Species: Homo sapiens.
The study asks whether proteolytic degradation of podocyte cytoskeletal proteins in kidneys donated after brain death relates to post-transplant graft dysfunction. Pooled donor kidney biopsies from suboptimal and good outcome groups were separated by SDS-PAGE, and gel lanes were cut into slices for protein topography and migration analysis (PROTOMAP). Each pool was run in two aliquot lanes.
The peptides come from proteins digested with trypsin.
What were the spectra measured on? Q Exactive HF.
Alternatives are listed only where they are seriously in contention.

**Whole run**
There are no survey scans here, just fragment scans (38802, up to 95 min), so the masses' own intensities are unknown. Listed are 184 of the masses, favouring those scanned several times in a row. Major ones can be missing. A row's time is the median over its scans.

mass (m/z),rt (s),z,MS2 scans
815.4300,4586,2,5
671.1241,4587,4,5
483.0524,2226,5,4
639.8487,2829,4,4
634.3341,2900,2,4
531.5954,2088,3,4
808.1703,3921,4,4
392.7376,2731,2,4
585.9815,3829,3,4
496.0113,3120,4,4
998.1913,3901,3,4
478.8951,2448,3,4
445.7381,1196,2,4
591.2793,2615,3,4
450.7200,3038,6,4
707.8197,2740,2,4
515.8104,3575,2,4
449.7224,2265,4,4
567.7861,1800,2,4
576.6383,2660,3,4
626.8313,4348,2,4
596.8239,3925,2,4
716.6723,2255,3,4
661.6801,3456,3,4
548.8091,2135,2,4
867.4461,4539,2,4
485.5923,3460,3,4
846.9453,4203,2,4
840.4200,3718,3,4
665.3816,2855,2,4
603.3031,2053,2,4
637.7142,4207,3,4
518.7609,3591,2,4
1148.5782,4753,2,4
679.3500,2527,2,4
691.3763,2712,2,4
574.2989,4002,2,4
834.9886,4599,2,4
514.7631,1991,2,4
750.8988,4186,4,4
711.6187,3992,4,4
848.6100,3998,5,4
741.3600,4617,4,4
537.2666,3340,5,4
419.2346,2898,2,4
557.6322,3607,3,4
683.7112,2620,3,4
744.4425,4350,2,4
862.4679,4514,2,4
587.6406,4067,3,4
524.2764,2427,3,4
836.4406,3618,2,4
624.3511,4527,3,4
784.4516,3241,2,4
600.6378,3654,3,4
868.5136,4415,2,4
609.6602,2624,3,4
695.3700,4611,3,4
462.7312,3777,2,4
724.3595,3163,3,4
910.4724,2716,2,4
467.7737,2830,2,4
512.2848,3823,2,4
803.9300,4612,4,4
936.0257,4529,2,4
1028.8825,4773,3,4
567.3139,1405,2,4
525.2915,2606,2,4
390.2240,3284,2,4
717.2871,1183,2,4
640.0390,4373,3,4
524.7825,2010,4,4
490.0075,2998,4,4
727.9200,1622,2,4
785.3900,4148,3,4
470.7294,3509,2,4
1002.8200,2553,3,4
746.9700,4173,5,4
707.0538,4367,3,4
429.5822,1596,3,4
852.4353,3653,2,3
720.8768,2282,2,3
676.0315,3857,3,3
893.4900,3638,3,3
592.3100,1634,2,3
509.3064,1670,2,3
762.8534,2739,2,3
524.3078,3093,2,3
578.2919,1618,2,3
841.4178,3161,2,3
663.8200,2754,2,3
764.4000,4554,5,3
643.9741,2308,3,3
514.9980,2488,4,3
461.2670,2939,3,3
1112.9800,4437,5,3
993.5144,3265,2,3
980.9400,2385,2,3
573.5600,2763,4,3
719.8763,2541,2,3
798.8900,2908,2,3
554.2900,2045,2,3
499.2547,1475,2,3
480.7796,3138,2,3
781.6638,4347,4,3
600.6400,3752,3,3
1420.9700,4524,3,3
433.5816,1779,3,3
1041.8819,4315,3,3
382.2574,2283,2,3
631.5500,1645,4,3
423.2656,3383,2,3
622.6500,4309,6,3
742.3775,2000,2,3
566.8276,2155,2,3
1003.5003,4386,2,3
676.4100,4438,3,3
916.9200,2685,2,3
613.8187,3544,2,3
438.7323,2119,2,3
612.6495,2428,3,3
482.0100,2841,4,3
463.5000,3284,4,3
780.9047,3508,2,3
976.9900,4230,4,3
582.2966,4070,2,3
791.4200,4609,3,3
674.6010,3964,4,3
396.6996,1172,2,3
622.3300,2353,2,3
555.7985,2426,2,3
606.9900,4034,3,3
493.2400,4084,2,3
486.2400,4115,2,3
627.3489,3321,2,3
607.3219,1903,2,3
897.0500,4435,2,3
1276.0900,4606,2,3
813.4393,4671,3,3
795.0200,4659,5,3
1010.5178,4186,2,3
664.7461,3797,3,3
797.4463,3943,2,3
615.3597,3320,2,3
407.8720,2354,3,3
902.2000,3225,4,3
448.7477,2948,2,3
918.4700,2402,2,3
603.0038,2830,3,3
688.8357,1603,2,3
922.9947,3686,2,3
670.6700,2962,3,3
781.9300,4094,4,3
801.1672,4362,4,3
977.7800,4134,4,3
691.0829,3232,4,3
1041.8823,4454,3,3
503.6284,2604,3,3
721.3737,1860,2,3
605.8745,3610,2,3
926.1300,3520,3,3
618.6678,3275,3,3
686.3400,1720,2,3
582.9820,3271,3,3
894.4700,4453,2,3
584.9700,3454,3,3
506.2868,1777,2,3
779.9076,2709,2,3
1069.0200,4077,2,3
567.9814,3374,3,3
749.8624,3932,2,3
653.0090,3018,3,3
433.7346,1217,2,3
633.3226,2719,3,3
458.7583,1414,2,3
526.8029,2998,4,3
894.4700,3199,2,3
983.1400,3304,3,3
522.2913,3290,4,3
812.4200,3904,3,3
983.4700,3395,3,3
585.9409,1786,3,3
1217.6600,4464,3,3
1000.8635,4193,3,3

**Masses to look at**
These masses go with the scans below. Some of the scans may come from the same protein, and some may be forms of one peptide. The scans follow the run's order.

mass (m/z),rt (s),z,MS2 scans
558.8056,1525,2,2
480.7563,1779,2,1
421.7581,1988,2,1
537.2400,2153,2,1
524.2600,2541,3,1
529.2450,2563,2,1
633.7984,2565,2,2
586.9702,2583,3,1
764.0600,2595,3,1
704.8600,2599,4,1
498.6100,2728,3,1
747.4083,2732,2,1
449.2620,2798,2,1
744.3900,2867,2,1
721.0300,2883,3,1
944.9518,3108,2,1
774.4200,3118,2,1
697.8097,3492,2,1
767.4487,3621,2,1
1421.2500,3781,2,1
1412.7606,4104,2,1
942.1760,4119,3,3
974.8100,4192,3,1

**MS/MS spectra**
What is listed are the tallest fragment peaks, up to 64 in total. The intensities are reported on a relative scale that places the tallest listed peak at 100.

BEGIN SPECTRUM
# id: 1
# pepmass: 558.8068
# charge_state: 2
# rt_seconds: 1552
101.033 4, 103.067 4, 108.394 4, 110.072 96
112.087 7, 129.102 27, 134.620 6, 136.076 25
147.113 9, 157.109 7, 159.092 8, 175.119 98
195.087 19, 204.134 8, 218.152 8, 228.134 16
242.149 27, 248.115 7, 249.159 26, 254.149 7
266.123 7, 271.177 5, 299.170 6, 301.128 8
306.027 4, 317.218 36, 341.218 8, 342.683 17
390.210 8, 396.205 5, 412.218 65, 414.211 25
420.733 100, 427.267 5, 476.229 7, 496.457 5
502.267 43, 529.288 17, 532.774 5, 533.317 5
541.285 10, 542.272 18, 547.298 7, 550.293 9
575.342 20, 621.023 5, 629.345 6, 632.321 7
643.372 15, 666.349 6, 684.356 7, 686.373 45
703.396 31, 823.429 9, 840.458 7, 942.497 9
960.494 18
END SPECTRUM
Assigned peaks: {"y1 +R": 175.119, "y4 +PFR": 575.342, "y6 +GA": 703.396, "y7 +H": 840.458, "y7++": 420.733, "y8++ +Y": 502.267, "b3 +LYH": 414.211, "b5 +GA": 542.272, "b8 +PFR": 942.497, "y1-H2O": 157.109, "y6-NH3": 686.373, "y7-NH3": 823.429, "y7-NH3++": 412.218, "b3-H2O": 396.205, "a2": 249.159, "precursor-NH3++": 550.293, "HG internal": 195.087, "HGA internal": 266.123, "YH internal": 301.128, "immonium H": 110.072, "immonium R-NH3": 112.087, "immonium Y": 136.076}
Possible identities: {"LYHGAPFRR": "probable, 95%"}

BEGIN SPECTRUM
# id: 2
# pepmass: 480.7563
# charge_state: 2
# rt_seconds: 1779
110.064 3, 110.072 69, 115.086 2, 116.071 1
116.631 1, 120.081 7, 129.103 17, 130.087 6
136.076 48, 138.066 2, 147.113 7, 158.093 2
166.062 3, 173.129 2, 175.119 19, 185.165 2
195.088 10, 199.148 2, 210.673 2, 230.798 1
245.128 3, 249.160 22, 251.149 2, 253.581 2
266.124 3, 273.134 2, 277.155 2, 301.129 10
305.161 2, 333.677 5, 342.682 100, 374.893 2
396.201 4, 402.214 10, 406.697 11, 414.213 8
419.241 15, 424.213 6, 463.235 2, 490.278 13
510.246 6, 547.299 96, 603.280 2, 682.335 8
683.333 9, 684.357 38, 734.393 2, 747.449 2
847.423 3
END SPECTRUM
Compared with scan 1, this peptide measures about 156.10 Da lighter. The peaks in common include that scan's b3 and y1. Shifted by that mass, divided by the ion's charge: that scan's y4 to 419.241 (y3 here), y6 to 547.299 (y5 here), y7 to 684.357 (y6 here), y7++ to 342.682 (y6++ here), y8++ to 424.213 (y7++ here).
Assigned peaks: {"y1 +R": 175.119, "y3 +PF": 419.241, "y4 +A": 490.278, "y5 +G": 547.299, "y6 +H": 684.357, "y6++": 342.682, "y7 +Y": 847.423, "y7++": 424.213, "b2 +LY": 277.155, "b3 +H": 414.213, "y1-NH3": 158.093, "y2-NH3": 305.161, "y3-NH3": 402.214, "b3-H2O": 396.201, "a2": 249.160, "HG internal": 195.088, "PF internal": 245.128, "HGA internal": 266.124, "YH-CO internal": 273.134, "YH internal": 301.129, "immonium H": 110.072, "immonium F": 120.081, "immonium Y": 136.076}
Possible identities: {"LYHGAPFR": "confident, 99%"}

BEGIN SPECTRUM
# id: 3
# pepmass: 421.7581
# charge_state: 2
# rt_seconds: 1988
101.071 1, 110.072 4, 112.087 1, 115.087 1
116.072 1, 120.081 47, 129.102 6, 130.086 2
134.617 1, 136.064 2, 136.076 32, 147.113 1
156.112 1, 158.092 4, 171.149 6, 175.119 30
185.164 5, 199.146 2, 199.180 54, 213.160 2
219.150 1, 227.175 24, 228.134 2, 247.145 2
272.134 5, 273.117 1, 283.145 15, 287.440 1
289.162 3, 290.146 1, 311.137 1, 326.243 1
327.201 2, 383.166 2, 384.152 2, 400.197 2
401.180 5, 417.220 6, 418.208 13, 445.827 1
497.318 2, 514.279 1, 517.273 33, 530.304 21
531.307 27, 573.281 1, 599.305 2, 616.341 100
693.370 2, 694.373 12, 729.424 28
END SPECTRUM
Assigned peaks: {"y1 +R": 175.119, "y2 +D": 290.146, "y3 +Q": 418.208, "y4 +V": 517.273, "y5 +V": 616.341, "y6 +L": 729.424, "b2 +IL": 227.175, "b3 +V": 326.243, "y1-NH3": 158.092, "y2-H2O": 272.134, "y2-NH3": 273.117, "y3-H2O": 400.197, "y3-NH3": 401.180, "a2": 199.180, "VV-CO internal": 171.149, "LV-CO internal": 185.164, "VV internal": 199.146, "LV internal": 213.160, "VQ internal": 228.134, "VVQ internal": 327.201, "immonium Q": 101.071, "immonium R-NH3": 112.087}
Possible identities: {"ILVVQDR": "confident, 99%"}

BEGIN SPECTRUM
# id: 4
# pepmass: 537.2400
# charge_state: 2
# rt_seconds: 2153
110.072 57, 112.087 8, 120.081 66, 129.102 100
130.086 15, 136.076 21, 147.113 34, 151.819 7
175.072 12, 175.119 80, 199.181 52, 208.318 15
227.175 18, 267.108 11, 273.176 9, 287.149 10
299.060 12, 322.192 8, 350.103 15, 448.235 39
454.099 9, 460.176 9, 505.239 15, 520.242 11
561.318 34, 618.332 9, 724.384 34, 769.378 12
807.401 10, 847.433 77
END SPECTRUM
Assigned peaks: {"y1 +R": 175.119, "y3 +IC(cam)": 448.235, "y4 +I": 561.318, "y5 +Y": 724.384, "b3 +SDM(ox)": 350.103, "a2": 175.072, "immonium R-NH3": 112.087, "immonium Y": 136.076}
Possible identities: {"SDM(ox)YIIC(cam)R": "confident, 98%"}

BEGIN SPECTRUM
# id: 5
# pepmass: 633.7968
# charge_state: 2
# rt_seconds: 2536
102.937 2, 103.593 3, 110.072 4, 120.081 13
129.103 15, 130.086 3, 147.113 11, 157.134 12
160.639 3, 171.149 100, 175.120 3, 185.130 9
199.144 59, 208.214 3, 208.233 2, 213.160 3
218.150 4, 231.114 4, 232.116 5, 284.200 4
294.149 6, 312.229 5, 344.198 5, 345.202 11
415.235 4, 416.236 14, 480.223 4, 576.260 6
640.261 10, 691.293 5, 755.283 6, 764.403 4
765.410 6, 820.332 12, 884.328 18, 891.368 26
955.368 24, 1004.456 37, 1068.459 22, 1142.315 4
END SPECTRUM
Assigned peaks: {"y1 +K": 147.113, "y2 +M(ox)": 294.149, "y4 +C(cam)W": 640.261, "y5 +D": 755.283, "y6 +E": 884.328, "y7 +A": 955.368, "y8 +L": 1068.459, "b2 +VV": 199.144, "b3 +L": 312.229, "y1-H2O": 129.103, "y1-NH3": 130.086, "y4-CH4SO": 576.260, "y5-CH4SO": 691.293, "y6-CH4SO": 820.332, "y7-CH4SO": 891.368, "y8-CH4SO": 1004.456, "a2": 171.149, "LA-CO internal": 157.134, "LA internal": 185.130, "VL internal": 213.160, "VLA internal": 284.200}
Possible identities: {"VVLAEDC(cam)WM(ox)K": "confident, 99%"}

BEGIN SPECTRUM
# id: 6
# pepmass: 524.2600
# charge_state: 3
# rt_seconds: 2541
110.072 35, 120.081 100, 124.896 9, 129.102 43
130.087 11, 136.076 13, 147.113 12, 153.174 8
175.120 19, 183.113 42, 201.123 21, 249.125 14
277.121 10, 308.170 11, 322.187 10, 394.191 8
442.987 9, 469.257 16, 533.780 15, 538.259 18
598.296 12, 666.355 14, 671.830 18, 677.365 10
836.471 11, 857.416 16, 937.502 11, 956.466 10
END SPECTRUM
Assigned peaks: {"y1 +R": 175.120, "y2 +F": 322.187, "y4 +SE": 538.259, "y5 +K": 666.355, "y7 +GI": 836.471, "y8 +T": 937.502, "y8++": 469.257, "y9++ +E": 533.780, "y10++ +E": 598.296, "y11++ +F": 671.830, "a2": 201.123, "immonium F": 120.081}
Possible identities: {"EVFEETGIKSEFR": "probable, 90%"}

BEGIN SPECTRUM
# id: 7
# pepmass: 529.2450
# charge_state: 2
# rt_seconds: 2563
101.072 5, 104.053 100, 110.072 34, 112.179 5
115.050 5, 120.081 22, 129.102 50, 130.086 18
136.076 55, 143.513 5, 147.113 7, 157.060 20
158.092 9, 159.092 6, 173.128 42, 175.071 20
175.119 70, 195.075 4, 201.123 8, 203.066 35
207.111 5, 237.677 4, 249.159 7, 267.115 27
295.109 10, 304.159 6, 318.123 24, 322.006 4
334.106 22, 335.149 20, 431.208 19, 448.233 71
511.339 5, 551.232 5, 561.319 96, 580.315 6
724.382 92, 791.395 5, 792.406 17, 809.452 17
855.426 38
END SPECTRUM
Relative to scan 4, the neutral mass is about 15.99 Da lighter. Recurring here: that scan's y1, y3, y4 and y5. Moved by the same mass: that scan's b3 to 334.106.
Assigned peaks: {"y1 +R": 175.119, "y2 +C(cam)": 335.149, "y3 +I": 448.233, "y4 +I": 561.319, "y5 +Y": 724.382, "y6 +M": 855.426, "b2 +SD": 203.066, "b3 +M": 334.106, "y1-NH3": 158.092, "y2-NH3": 318.123, "y3-NH3": 431.208, "a2": 175.071, "MY-CO internal": 267.115, "MY internal": 295.109, "immonium M": 104.053, "immonium Y": 136.076}
Possible identities: {"SDMYIIC(cam)R": "confident, 99%"}

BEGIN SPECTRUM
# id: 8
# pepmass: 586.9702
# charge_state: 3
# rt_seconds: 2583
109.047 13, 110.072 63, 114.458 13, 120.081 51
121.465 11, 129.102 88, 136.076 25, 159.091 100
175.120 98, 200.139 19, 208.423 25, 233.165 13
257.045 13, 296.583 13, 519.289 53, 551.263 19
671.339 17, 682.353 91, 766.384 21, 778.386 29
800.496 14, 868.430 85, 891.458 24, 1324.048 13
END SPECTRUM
Assigned peaks: {"y1 +R": 175.120, "y4 +TKD": 519.289, "y5 +Y": 682.353, "y6 +W": 868.430, "y13++": 766.384, "b8": 778.386, "b9 +I": 891.458, "b12++ +WYT": 671.339, "a2": 200.139, "immonium H": 110.072, "immonium Y": 136.076, "immonium W": 159.091}
Possible identities: {"NLHGDGLAIWYTKDR": "confident, 99%"}

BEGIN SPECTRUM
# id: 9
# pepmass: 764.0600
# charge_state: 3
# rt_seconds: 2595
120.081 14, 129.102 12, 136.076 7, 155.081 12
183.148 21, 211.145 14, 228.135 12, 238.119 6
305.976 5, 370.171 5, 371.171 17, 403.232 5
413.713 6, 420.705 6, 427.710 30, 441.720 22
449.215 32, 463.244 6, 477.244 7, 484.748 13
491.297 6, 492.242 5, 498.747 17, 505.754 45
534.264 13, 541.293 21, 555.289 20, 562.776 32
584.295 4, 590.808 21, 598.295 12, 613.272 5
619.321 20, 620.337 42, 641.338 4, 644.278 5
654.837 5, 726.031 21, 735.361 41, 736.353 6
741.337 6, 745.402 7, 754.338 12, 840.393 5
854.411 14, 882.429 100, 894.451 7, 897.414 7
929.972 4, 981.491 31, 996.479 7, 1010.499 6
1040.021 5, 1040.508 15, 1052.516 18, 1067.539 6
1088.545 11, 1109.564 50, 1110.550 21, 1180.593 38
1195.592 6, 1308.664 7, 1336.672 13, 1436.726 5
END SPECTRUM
Assigned peaks: {"y4": 491.297, "y5 +E": 620.337, "y6 +D": 735.361, "y7 +F": 882.429, "y7++": 441.720, "y8 +V": 981.491, "y13": 1336.672, "y17++": 894.451, "y18++ +A": 929.972, "y20++ +GY": 1040.021, "y21++ +P": 1088.545, "y21+++": 726.031, "b2 +LP": 211.145, "b8": 854.411, "b8++": 427.710, "b9++ +V": 477.244, "b10 +G": 1010.499, "b10++": 505.754, "b11 +V": 1109.564, "b11++": 555.289, "b12 +A": 1180.593, "b12++": 590.808, "b13++ +G": 619.321, "b14 +A": 1308.664, "b14++": 654.837, "y1-H2O": 129.102, "a2": 183.148, "PG internal": 155.081, "QV internal": 228.135, "PGYASH internal": 613.272, "immonium F": 120.081, "immonium Y": 136.076}
Possible identities: {"LPGYASHQVGVAGAVFDESTRK as its M+1 isotope": "confident, 99%"}

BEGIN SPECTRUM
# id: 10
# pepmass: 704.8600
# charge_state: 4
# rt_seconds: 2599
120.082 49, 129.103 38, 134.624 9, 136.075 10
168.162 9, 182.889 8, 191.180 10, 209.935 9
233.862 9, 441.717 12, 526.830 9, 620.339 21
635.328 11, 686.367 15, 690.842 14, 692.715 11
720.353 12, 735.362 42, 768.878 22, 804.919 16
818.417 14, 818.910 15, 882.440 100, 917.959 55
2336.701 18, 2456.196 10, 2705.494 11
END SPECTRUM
Assigned peaks: {"y5": 620.339, "y6 +D": 735.362, "y7 +F": 882.440, "y7++": 441.717, "b13++": 690.842, "b15++ +VG": 768.878, "b16++ +V": 818.417, "b19++ +AGA": 917.959, "y1-H2O": 129.103, "immonium F": 120.082, "immonium Y": 136.075}
Possible identities: {"EGPSRLPGYASHQVGVAGAVFDESTRK as its M+1 isotope": "probable, 90%"}

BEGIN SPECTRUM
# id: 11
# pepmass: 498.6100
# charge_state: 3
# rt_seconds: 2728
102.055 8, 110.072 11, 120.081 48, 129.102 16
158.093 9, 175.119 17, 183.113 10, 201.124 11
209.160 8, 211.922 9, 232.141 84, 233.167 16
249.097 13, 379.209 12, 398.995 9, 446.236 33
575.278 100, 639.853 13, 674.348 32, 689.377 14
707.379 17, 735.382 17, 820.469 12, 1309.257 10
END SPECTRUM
Assigned peaks: {"y1 +R": 175.119, "y2 +G": 232.141, "y4 +VD": 446.236, "y5 +E": 575.278, "y6 +V": 674.348, "b3 +QHL": 379.209, "b6 +LTN": 707.379, "b7 +L": 820.469, "y1-NH3": 158.093, "b2-NH3": 249.097, "b6-H2O": 689.377, "immonium E": 102.055, "immonium H": 110.072}
Possible identities: {"QHLLTNLVEVDGR": "probable, 90%"}

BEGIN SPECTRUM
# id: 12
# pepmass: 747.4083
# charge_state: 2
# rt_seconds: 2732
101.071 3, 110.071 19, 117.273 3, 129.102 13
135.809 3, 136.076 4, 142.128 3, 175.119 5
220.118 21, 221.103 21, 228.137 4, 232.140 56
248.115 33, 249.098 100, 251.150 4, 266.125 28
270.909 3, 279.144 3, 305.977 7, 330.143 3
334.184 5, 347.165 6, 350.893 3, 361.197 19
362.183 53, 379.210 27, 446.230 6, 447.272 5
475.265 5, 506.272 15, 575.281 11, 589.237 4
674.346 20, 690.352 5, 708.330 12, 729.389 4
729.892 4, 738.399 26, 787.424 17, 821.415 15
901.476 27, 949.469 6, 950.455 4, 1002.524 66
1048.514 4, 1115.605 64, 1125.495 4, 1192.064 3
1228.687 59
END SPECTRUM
The same neutral mass as scan 11, at another charge and at about the same time. The peaks in common include that scan's b3, y1, y2, y4, y5 and y6.
Assigned peaks: {"y1 +R": 175.119, "y2 +G": 232.140, "y3 +D": 347.165, "y4 +V": 446.230, "y5 +E": 575.281, "y6 +V": 674.346, "y7 +L": 787.424, "y8 +N": 901.476, "y9 +T": 1002.524, "y10 +L": 1115.605, "y11 +L": 1228.687, "b2 +QH": 266.125, "b3 +L": 379.210, "y3-NH3": 330.143, "b2-H2O": 248.115, "b2-NH3": 249.098, "b3-H2O": 361.197, "b3-NH3": 362.183, "b4-NH3": 475.265, "b6-NH3": 690.352, "a1": 101.071, "precursor-H2O++": 738.399, "HL internal": 251.150, "immonium H": 110.071}
Possible identities: {"QHLLTNLVEVDGR": "confident, 99%"}

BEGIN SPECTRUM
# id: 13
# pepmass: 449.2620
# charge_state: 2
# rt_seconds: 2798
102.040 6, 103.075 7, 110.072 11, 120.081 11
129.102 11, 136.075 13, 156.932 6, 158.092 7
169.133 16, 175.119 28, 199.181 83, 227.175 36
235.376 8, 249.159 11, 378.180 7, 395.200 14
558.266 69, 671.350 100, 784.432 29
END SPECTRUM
Assigned peaks: {"y1 +R": 175.119, "y3 +GY": 395.200, "y4 +Y": 558.266, "y5 +L": 671.350, "y6 +L": 784.432, "b2 +LL": 227.175, "y1-NH3": 158.092, "y3-NH3": 378.180, "a2": 199.181, "immonium Y": 136.075}
Possible identities: {"LLLYGYR": "confident, 99%"}

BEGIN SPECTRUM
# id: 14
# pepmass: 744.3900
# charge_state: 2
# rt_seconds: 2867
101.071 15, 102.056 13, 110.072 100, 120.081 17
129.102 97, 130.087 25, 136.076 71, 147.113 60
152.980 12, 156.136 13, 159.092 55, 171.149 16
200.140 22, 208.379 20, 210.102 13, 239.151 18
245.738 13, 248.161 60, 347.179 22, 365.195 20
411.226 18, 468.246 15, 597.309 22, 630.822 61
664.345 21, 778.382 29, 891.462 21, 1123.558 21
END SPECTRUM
Relative to scan 8, this peptide measures about 271.12 Da lighter. The peaks in common include scan 8's b8 and b9. Shifted by that mass, divided by the ion's charge: that scan's y4 to 248.161 (y2 here), y5 to 411.226 (y3 here), y6 to 597.309 (y4 here), y13++ to 630.822 (y11++ here).
Assigned peaks: {"y1 +K": 147.113, "y2 +T": 248.161, "y3 +Y": 411.226, "y4 +W": 597.309, "y10": 1123.558, "y11++ +H": 630.822, "b3 +NLH": 365.195, "b8": 778.382, "b9 +I": 891.462, "y1-H2O": 129.102, "y1-NH3": 130.087, "b3-H2O": 347.179, "a2": 200.140, "immonium H": 110.072, "immonium Y": 136.076, "immonium W": 159.092}
Possible identities: {"NLHGDGLAIWYTK": "probable, 90%"}

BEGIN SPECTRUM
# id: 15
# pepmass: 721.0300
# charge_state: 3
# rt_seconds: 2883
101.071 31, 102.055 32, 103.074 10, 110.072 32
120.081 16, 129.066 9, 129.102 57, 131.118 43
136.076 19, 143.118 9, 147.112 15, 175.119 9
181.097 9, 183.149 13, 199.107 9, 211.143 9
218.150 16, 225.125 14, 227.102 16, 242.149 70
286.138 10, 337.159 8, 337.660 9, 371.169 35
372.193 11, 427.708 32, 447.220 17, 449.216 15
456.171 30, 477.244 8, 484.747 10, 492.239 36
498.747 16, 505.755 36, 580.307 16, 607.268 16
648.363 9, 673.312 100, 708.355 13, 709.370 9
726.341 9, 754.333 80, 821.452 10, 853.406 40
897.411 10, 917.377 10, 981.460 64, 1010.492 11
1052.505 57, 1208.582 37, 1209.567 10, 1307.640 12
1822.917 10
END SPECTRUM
Assigned peaks: {"y1 +R": 175.119, "y4 +EST": 492.239, "y5 +D": 607.268, "y6 +F": 754.333, "y7 +V": 853.406, "y9 +GA": 981.460, "y10 +A": 1052.505, "y12 +GV": 1208.582, "y13 +V": 1307.640, "b2 +LP": 211.143, "b8++": 427.708, "b9++ +V": 477.244, "b10 +G": 1010.492, "b10++": 505.755, "y14-H2O++": 709.370, "b7-H2O": 708.355, "a2": 183.149, "AG internal": 129.066, "immonium Q": 101.071, "immonium E": 102.055, "immonium H": 110.072, "immonium F": 120.081, "immonium Y": 136.076}
Possible identities: {"LPGYASHQVGVAGAVFDESTR": "confident, 99%"}

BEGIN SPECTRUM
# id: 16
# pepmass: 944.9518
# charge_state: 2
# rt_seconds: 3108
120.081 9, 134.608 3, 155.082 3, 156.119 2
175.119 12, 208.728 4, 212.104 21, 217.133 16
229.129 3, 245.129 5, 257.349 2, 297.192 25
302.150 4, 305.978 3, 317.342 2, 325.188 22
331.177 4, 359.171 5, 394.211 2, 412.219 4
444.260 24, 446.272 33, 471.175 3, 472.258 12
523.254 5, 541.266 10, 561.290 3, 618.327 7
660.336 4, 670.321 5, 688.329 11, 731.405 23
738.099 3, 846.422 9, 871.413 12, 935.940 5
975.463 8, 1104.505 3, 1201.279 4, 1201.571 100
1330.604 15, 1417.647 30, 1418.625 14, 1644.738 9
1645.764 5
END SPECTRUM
Assigned peaks: {"y1 +R": 175.119, "y4 +TAV": 446.272, "y5 +D": 561.290, "y6 +G": 618.327, "y7 +I": 731.405, "y8 +D": 846.422, "y9 +E": 975.463, "y10 +E": 1104.505, "y11 +P": 1201.571, "y12 +E": 1330.604, "y13 +S": 1417.647, "y17++": 871.413, "b2 +FP": 245.129, "b3 +G": 302.150, "b4 +G": 359.171, "b5 +L": 472.258, "b7 +SE": 688.329, "b7-H2O": 670.321, "a2": 217.133, "a4": 331.177, "a5": 444.260, "a7": 660.336, "precursor-H2O++": 935.940, "PG internal": 155.082, "PGG internal": 212.104, "PGGL internal": 325.188, "PGGLS internal": 412.219, "PEED internal": 471.175, "immonium F": 120.081}
Possible identities: {"FPGGLSEPEEDIGDTAVR": "confident, 99%"}

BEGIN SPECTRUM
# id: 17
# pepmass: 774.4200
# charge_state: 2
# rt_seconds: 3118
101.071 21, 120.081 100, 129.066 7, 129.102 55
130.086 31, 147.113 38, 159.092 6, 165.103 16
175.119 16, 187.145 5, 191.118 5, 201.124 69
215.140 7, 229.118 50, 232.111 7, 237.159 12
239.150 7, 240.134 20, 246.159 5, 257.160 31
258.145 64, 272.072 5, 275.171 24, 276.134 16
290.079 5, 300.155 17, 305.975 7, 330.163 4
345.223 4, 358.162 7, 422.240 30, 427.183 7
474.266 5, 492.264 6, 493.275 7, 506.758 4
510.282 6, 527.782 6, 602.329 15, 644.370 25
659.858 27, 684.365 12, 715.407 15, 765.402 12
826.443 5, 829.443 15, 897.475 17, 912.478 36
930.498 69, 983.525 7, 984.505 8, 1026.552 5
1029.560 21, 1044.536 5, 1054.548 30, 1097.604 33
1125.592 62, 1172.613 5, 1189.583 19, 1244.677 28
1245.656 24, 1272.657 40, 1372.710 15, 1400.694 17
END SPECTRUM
Assigned peaks: {"y1 +K": 147.113, "y2 +Q": 275.171, "y3 +F": 422.240, "y4 +A": 493.275, "y9++": 510.282, "y12++ +ALD": 659.858, "b2 +LD": 229.118, "b3 +A": 300.155, "b6 +LDR": 684.365, "b8 +LD": 912.478, "b9 +A": 983.525, "b9++": 492.264, "b10 +A": 1054.548, "b10++": 527.782, "b11 +A": 1125.592, "b12 +F": 1272.657, "b13 +Q": 1400.694, "y1-H2O": 129.102, "y1-NH3": 130.086, "y2-H2O": 257.160, "y2-NH3": 258.145, "a2": 201.124, "a10": 1026.552, "precursor-NH3++": 765.402, "FQ internal": 276.134, "immonium Q": 101.071, "immonium F": 120.081}
Possible identities: {"LDALDRLDAAAFQK as its M+1 isotope": "confident, 99%"}

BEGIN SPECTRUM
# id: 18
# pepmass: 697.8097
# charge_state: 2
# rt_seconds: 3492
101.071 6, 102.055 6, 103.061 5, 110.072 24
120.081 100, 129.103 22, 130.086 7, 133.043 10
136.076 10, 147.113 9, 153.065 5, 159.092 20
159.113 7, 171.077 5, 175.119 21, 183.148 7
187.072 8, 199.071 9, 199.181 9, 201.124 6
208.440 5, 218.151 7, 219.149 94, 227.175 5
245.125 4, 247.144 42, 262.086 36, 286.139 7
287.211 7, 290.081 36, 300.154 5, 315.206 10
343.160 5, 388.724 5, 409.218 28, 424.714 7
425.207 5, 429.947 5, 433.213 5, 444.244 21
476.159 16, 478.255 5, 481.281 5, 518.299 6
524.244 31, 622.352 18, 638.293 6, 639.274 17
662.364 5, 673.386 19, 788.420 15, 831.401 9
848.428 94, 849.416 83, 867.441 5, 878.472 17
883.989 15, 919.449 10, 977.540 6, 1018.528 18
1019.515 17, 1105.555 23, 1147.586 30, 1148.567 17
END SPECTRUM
Assigned peaks: {"y1 +K": 147.113, "y2 +A": 218.151, "y6": 673.386, "y7 +D": 788.420, "y8 +M": 919.449, "y9 +W": 1105.555, "b2 +C(cam)E": 290.081, "b3 +W": 476.159, "y1-H2O": 129.103, "y1-NH3": 130.086, "y2-NH3": 201.124, "a1": 133.043, "a2": 262.086, "immonium E": 102.055, "immonium W": 159.092}
Possible identities: {"C(cam)EWMDLNDLAK": "confident, 99%"}

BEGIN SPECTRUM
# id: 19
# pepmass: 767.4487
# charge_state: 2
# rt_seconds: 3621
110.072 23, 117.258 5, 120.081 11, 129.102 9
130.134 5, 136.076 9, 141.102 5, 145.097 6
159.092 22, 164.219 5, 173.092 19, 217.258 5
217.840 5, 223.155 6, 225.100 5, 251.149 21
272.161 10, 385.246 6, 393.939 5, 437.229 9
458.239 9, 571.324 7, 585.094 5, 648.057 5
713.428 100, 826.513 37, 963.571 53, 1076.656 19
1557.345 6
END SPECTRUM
Assigned peaks: {"y6": 713.428, "y7 +I": 826.513, "y8 +H": 963.571, "y9 +L": 1076.656, "b2 +TA": 173.092, "b3 +V": 272.161, "b4 +W": 458.239, "b5 +L": 571.324, "a2": 145.097, "LH-CO internal": 223.155, "LH internal": 251.149, "WLH internal": 437.229, "immonium H": 110.072, "immonium W": 159.092}
Possible identities: {"TAVWLHIPILQSR": "confident, 99%"}

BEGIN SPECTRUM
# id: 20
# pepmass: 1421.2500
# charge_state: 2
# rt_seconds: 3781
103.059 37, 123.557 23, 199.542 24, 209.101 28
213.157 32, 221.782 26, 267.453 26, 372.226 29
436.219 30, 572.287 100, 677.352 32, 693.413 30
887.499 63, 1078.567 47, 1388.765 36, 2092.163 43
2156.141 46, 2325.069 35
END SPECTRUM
Assigned peaks: {"y4": 436.219, "y6 +LQ": 677.352, "y8 +PI": 887.499, "y20": 2156.141, "y20++": 1078.567, "b2 +IV": 213.157, "b6": 572.287}
Possible identities: {"IVAAGC(cam)IPLTLGGDHTITYPILQAM(ox)AK as its M+1 isotope": "possible, 60%", "other": "possible, 40%"}

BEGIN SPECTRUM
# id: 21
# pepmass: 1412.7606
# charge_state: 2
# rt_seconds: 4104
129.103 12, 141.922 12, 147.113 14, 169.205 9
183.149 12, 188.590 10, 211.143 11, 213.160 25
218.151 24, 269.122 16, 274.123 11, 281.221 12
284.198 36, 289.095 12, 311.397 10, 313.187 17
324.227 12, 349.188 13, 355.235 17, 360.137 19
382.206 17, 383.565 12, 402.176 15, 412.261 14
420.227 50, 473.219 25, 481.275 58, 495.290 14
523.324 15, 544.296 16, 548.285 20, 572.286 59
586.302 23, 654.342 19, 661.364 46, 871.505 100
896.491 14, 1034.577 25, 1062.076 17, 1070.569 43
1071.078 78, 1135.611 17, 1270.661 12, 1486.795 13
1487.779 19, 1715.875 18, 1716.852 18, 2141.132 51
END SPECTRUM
Assigned peaks: {"y1 +K": 147.113, "y2 +A": 218.151, "y3 +M": 349.188, "y4 +A": 420.227, "y5 +Q": 548.285, "y6 +L": 661.364, "y8 +PI": 871.505, "y9 +Y": 1034.577, "y10 +T": 1135.611, "y13 +HTI": 1486.795, "y16 +GGD": 1715.875, "y20++": 1070.569, "b2 +IV": 213.160, "b3 +A": 284.198, "b4 +A": 355.235, "b5 +G": 412.261, "b6 +C(cam)": 572.286, "y1-H2O": 129.103, "y20-NH3++": 1062.076, "IP-CO internal": 183.149, "IP internal": 211.143, "C(cam)I internal": 274.123, "AGC(cam) internal": 289.095, "LQA internal": 313.187, "IPL internal": 324.227, "AGC(cam)I internal": 402.176, "PILQA internal": 523.324, "y20++ isotope": 1071.078}
Possible identities: {"IVAAGC(cam)IPLTLGGDHTITYPILQAMAK": "confident, 99%"}

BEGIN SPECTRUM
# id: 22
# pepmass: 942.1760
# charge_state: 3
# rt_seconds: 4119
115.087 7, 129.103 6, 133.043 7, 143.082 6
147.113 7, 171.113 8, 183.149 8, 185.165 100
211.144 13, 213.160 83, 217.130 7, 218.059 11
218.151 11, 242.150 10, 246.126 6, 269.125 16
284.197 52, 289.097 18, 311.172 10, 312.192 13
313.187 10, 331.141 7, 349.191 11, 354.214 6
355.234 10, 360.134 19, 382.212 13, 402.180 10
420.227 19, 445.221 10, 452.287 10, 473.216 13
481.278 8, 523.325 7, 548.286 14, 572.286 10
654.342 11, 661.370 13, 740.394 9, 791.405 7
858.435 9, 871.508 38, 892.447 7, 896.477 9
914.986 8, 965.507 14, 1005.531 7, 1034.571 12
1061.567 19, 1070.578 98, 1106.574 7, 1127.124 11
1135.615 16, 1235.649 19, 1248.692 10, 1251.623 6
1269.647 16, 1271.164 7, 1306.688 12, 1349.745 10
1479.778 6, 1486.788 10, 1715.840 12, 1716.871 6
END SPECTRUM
The same neutral mass as scan 21, at another charge and at about the same time. Shared peaks include scan 21's y3, y4, y5, y6, y8, y9, y10 and y20++.
Assigned peaks: {"y1 +K": 147.113, "y2 +A": 218.151, "y3 +M": 349.191, "y4 +A": 420.227, "y5 +Q": 548.286, "y6 +L": 661.370, "y8 +PI": 871.508, "y9 +Y": 1034.571, "y10 +T": 1135.615, "y11 +I": 1248.692, "y12 +T": 1349.745, "y16++": 858.435, "y17++ +L": 914.986, "y18++ +T": 965.507, "y20++ +PL": 1070.578, "y21++ +I": 1127.124, "y23++ +GC(cam)": 1235.649, "y24++ +A": 1271.164, "y25++ +A": 1306.688, "b2 +IV": 213.160, "b3 +A": 284.197, "b4 +A": 355.234, "b6 +GC(cam)": 572.286, "y1-H2O": 129.103, "y20-H2O++": 1061.567, "a2": 185.165, "AA-CO internal": 115.087, "AA internal": 143.082, "VA internal": 171.113, "IP-CO internal": 183.149, "IP internal": 211.144, "GC(cam) internal": 218.059, "LQ internal": 242.150, "AGC(cam) internal": 289.097, "PLT internal": 312.192, "LQA internal": 313.187, "GC(cam)I internal": 331.141, "AAGC(cam) internal": 360.134, "AGC(cam)I internal": 402.180, "PILQ internal": 452.287, "PILQA internal": 523.325, "immonium C(cam)": 133.043}
Possible identities: {"IVAAGC(cam)IPLTLGGDHTITYPILQAMAK": "confident, 99%"}

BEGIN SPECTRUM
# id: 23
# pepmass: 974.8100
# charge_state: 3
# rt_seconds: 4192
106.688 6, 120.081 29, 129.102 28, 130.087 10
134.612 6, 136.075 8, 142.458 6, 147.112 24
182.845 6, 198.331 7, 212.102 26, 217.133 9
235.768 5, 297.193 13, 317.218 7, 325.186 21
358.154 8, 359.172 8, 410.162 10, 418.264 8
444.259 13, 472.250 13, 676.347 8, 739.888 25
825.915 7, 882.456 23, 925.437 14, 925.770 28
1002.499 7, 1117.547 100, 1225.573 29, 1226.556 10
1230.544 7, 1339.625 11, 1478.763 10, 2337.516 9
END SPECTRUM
Assigned peaks: {"y1 +K": 147.112, "y3 +GI": 317.218, "y4 +T": 418.264, "y6 +EE": 676.347, "y13": 1478.763, "y13++": 739.888, "y15++ +GD": 825.915, "y16++ +I": 882.456, "y20++": 1117.547, "y22++ +SE": 1225.573, "b4": 359.172, "b5 +L": 472.250, "y1-H2O": 129.102, "y1-NH3": 130.087, "a2": 217.133, "a5": 444.259, "PGG internal": 212.102, "PGGL internal": 325.186, "immonium F": 120.081}
Possible identities: {"FPGGLSEPEEDIGDTAVREVFEETGIK as its M+1 isotope": "probable, 90%"}

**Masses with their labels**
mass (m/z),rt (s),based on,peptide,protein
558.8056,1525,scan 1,LYHGAPFRR,AGMAT
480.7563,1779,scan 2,LYHGAPFR,AGMAT
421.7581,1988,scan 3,ILVVQDR,NUDT6
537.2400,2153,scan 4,SDM(ox)YIIC(cam)R,NUDT6
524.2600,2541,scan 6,EVFEETGIKSEFR,NUDT6
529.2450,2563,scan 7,SDMYIIC(cam)R,NUDT6
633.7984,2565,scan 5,VVLAEDC(cam)WM(ox)K,AGMAT
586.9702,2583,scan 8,NLHGDGLAIWYTKDR,LMAN2L
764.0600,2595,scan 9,LPGYASHQVGVAGAVFDESTRK as its M+1 isotope,NUDT6
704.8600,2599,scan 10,EGPSRLPGYASHQVGVAGAVFDESTRK as its M+1 isotope,NUDT6
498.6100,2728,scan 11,QHLLTNLVEVDGR,ABHD11
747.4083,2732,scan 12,QHLLTNLVEVDGR,ABHD11
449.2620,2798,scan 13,LLLYGYR,NUDT6
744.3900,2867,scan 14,NLHGDGLAIWYTK,LMAN2L
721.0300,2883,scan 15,LPGYASHQVGVAGAVFDESTR,NUDT6
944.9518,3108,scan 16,FPGGLSEPEEDIGDTAVR,NUDT6
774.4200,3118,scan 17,LDALDRLDAAAFQK as its M+1 isotope,NUDT6
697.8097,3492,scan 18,C(cam)EWMDLNDLAK,NUDT6
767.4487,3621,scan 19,TAVWLHIPILQSR,NUDT6
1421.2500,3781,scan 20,IVAAGC(cam)IPLTLGGDHTITYPILQAM(ox)AK as its M+1 isotope (uncertain),"AGMAT, if the peptide is right"
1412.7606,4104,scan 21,IVAAGC(cam)IPLTLGGDHTITYPILQAMAK,AGMAT
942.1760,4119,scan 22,IVAAGC(cam)IPLTLGGDHTITYPILQAMAK,AGMAT
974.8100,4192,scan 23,FPGGLSEPEEDIGDTAVREVFEETGIK as its M+1 isotope,NUDT6

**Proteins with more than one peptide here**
- Scans 1, 2, 5, 21 and 22: 4 peptides of Guanidino acid hydrolase, mitochondrial (AGMAT, Q9BSE5). These scans cover residues 148-174, 199-207 and 244-253 of its 352 residues. Scan 20 may belong here too.
- Scans 3, 4, 6, 7, 9, 10, 13, 15, 16, 17, 18, 19 and 23: 12 peptides of Nucleoside diphosphate-linked moiety X motif 6 (NUDT6, P53370). These scans cover residues 63-76, 91-103, 131-164, 173-203, 221-228, 246-256 and 270-276 of its 316 residues.
- Scans 8 and 14: 2 peptides of VIP36-like protein (LMAN2L, Q9H0V9). These scans cover residues 124-138 of its 348 residues.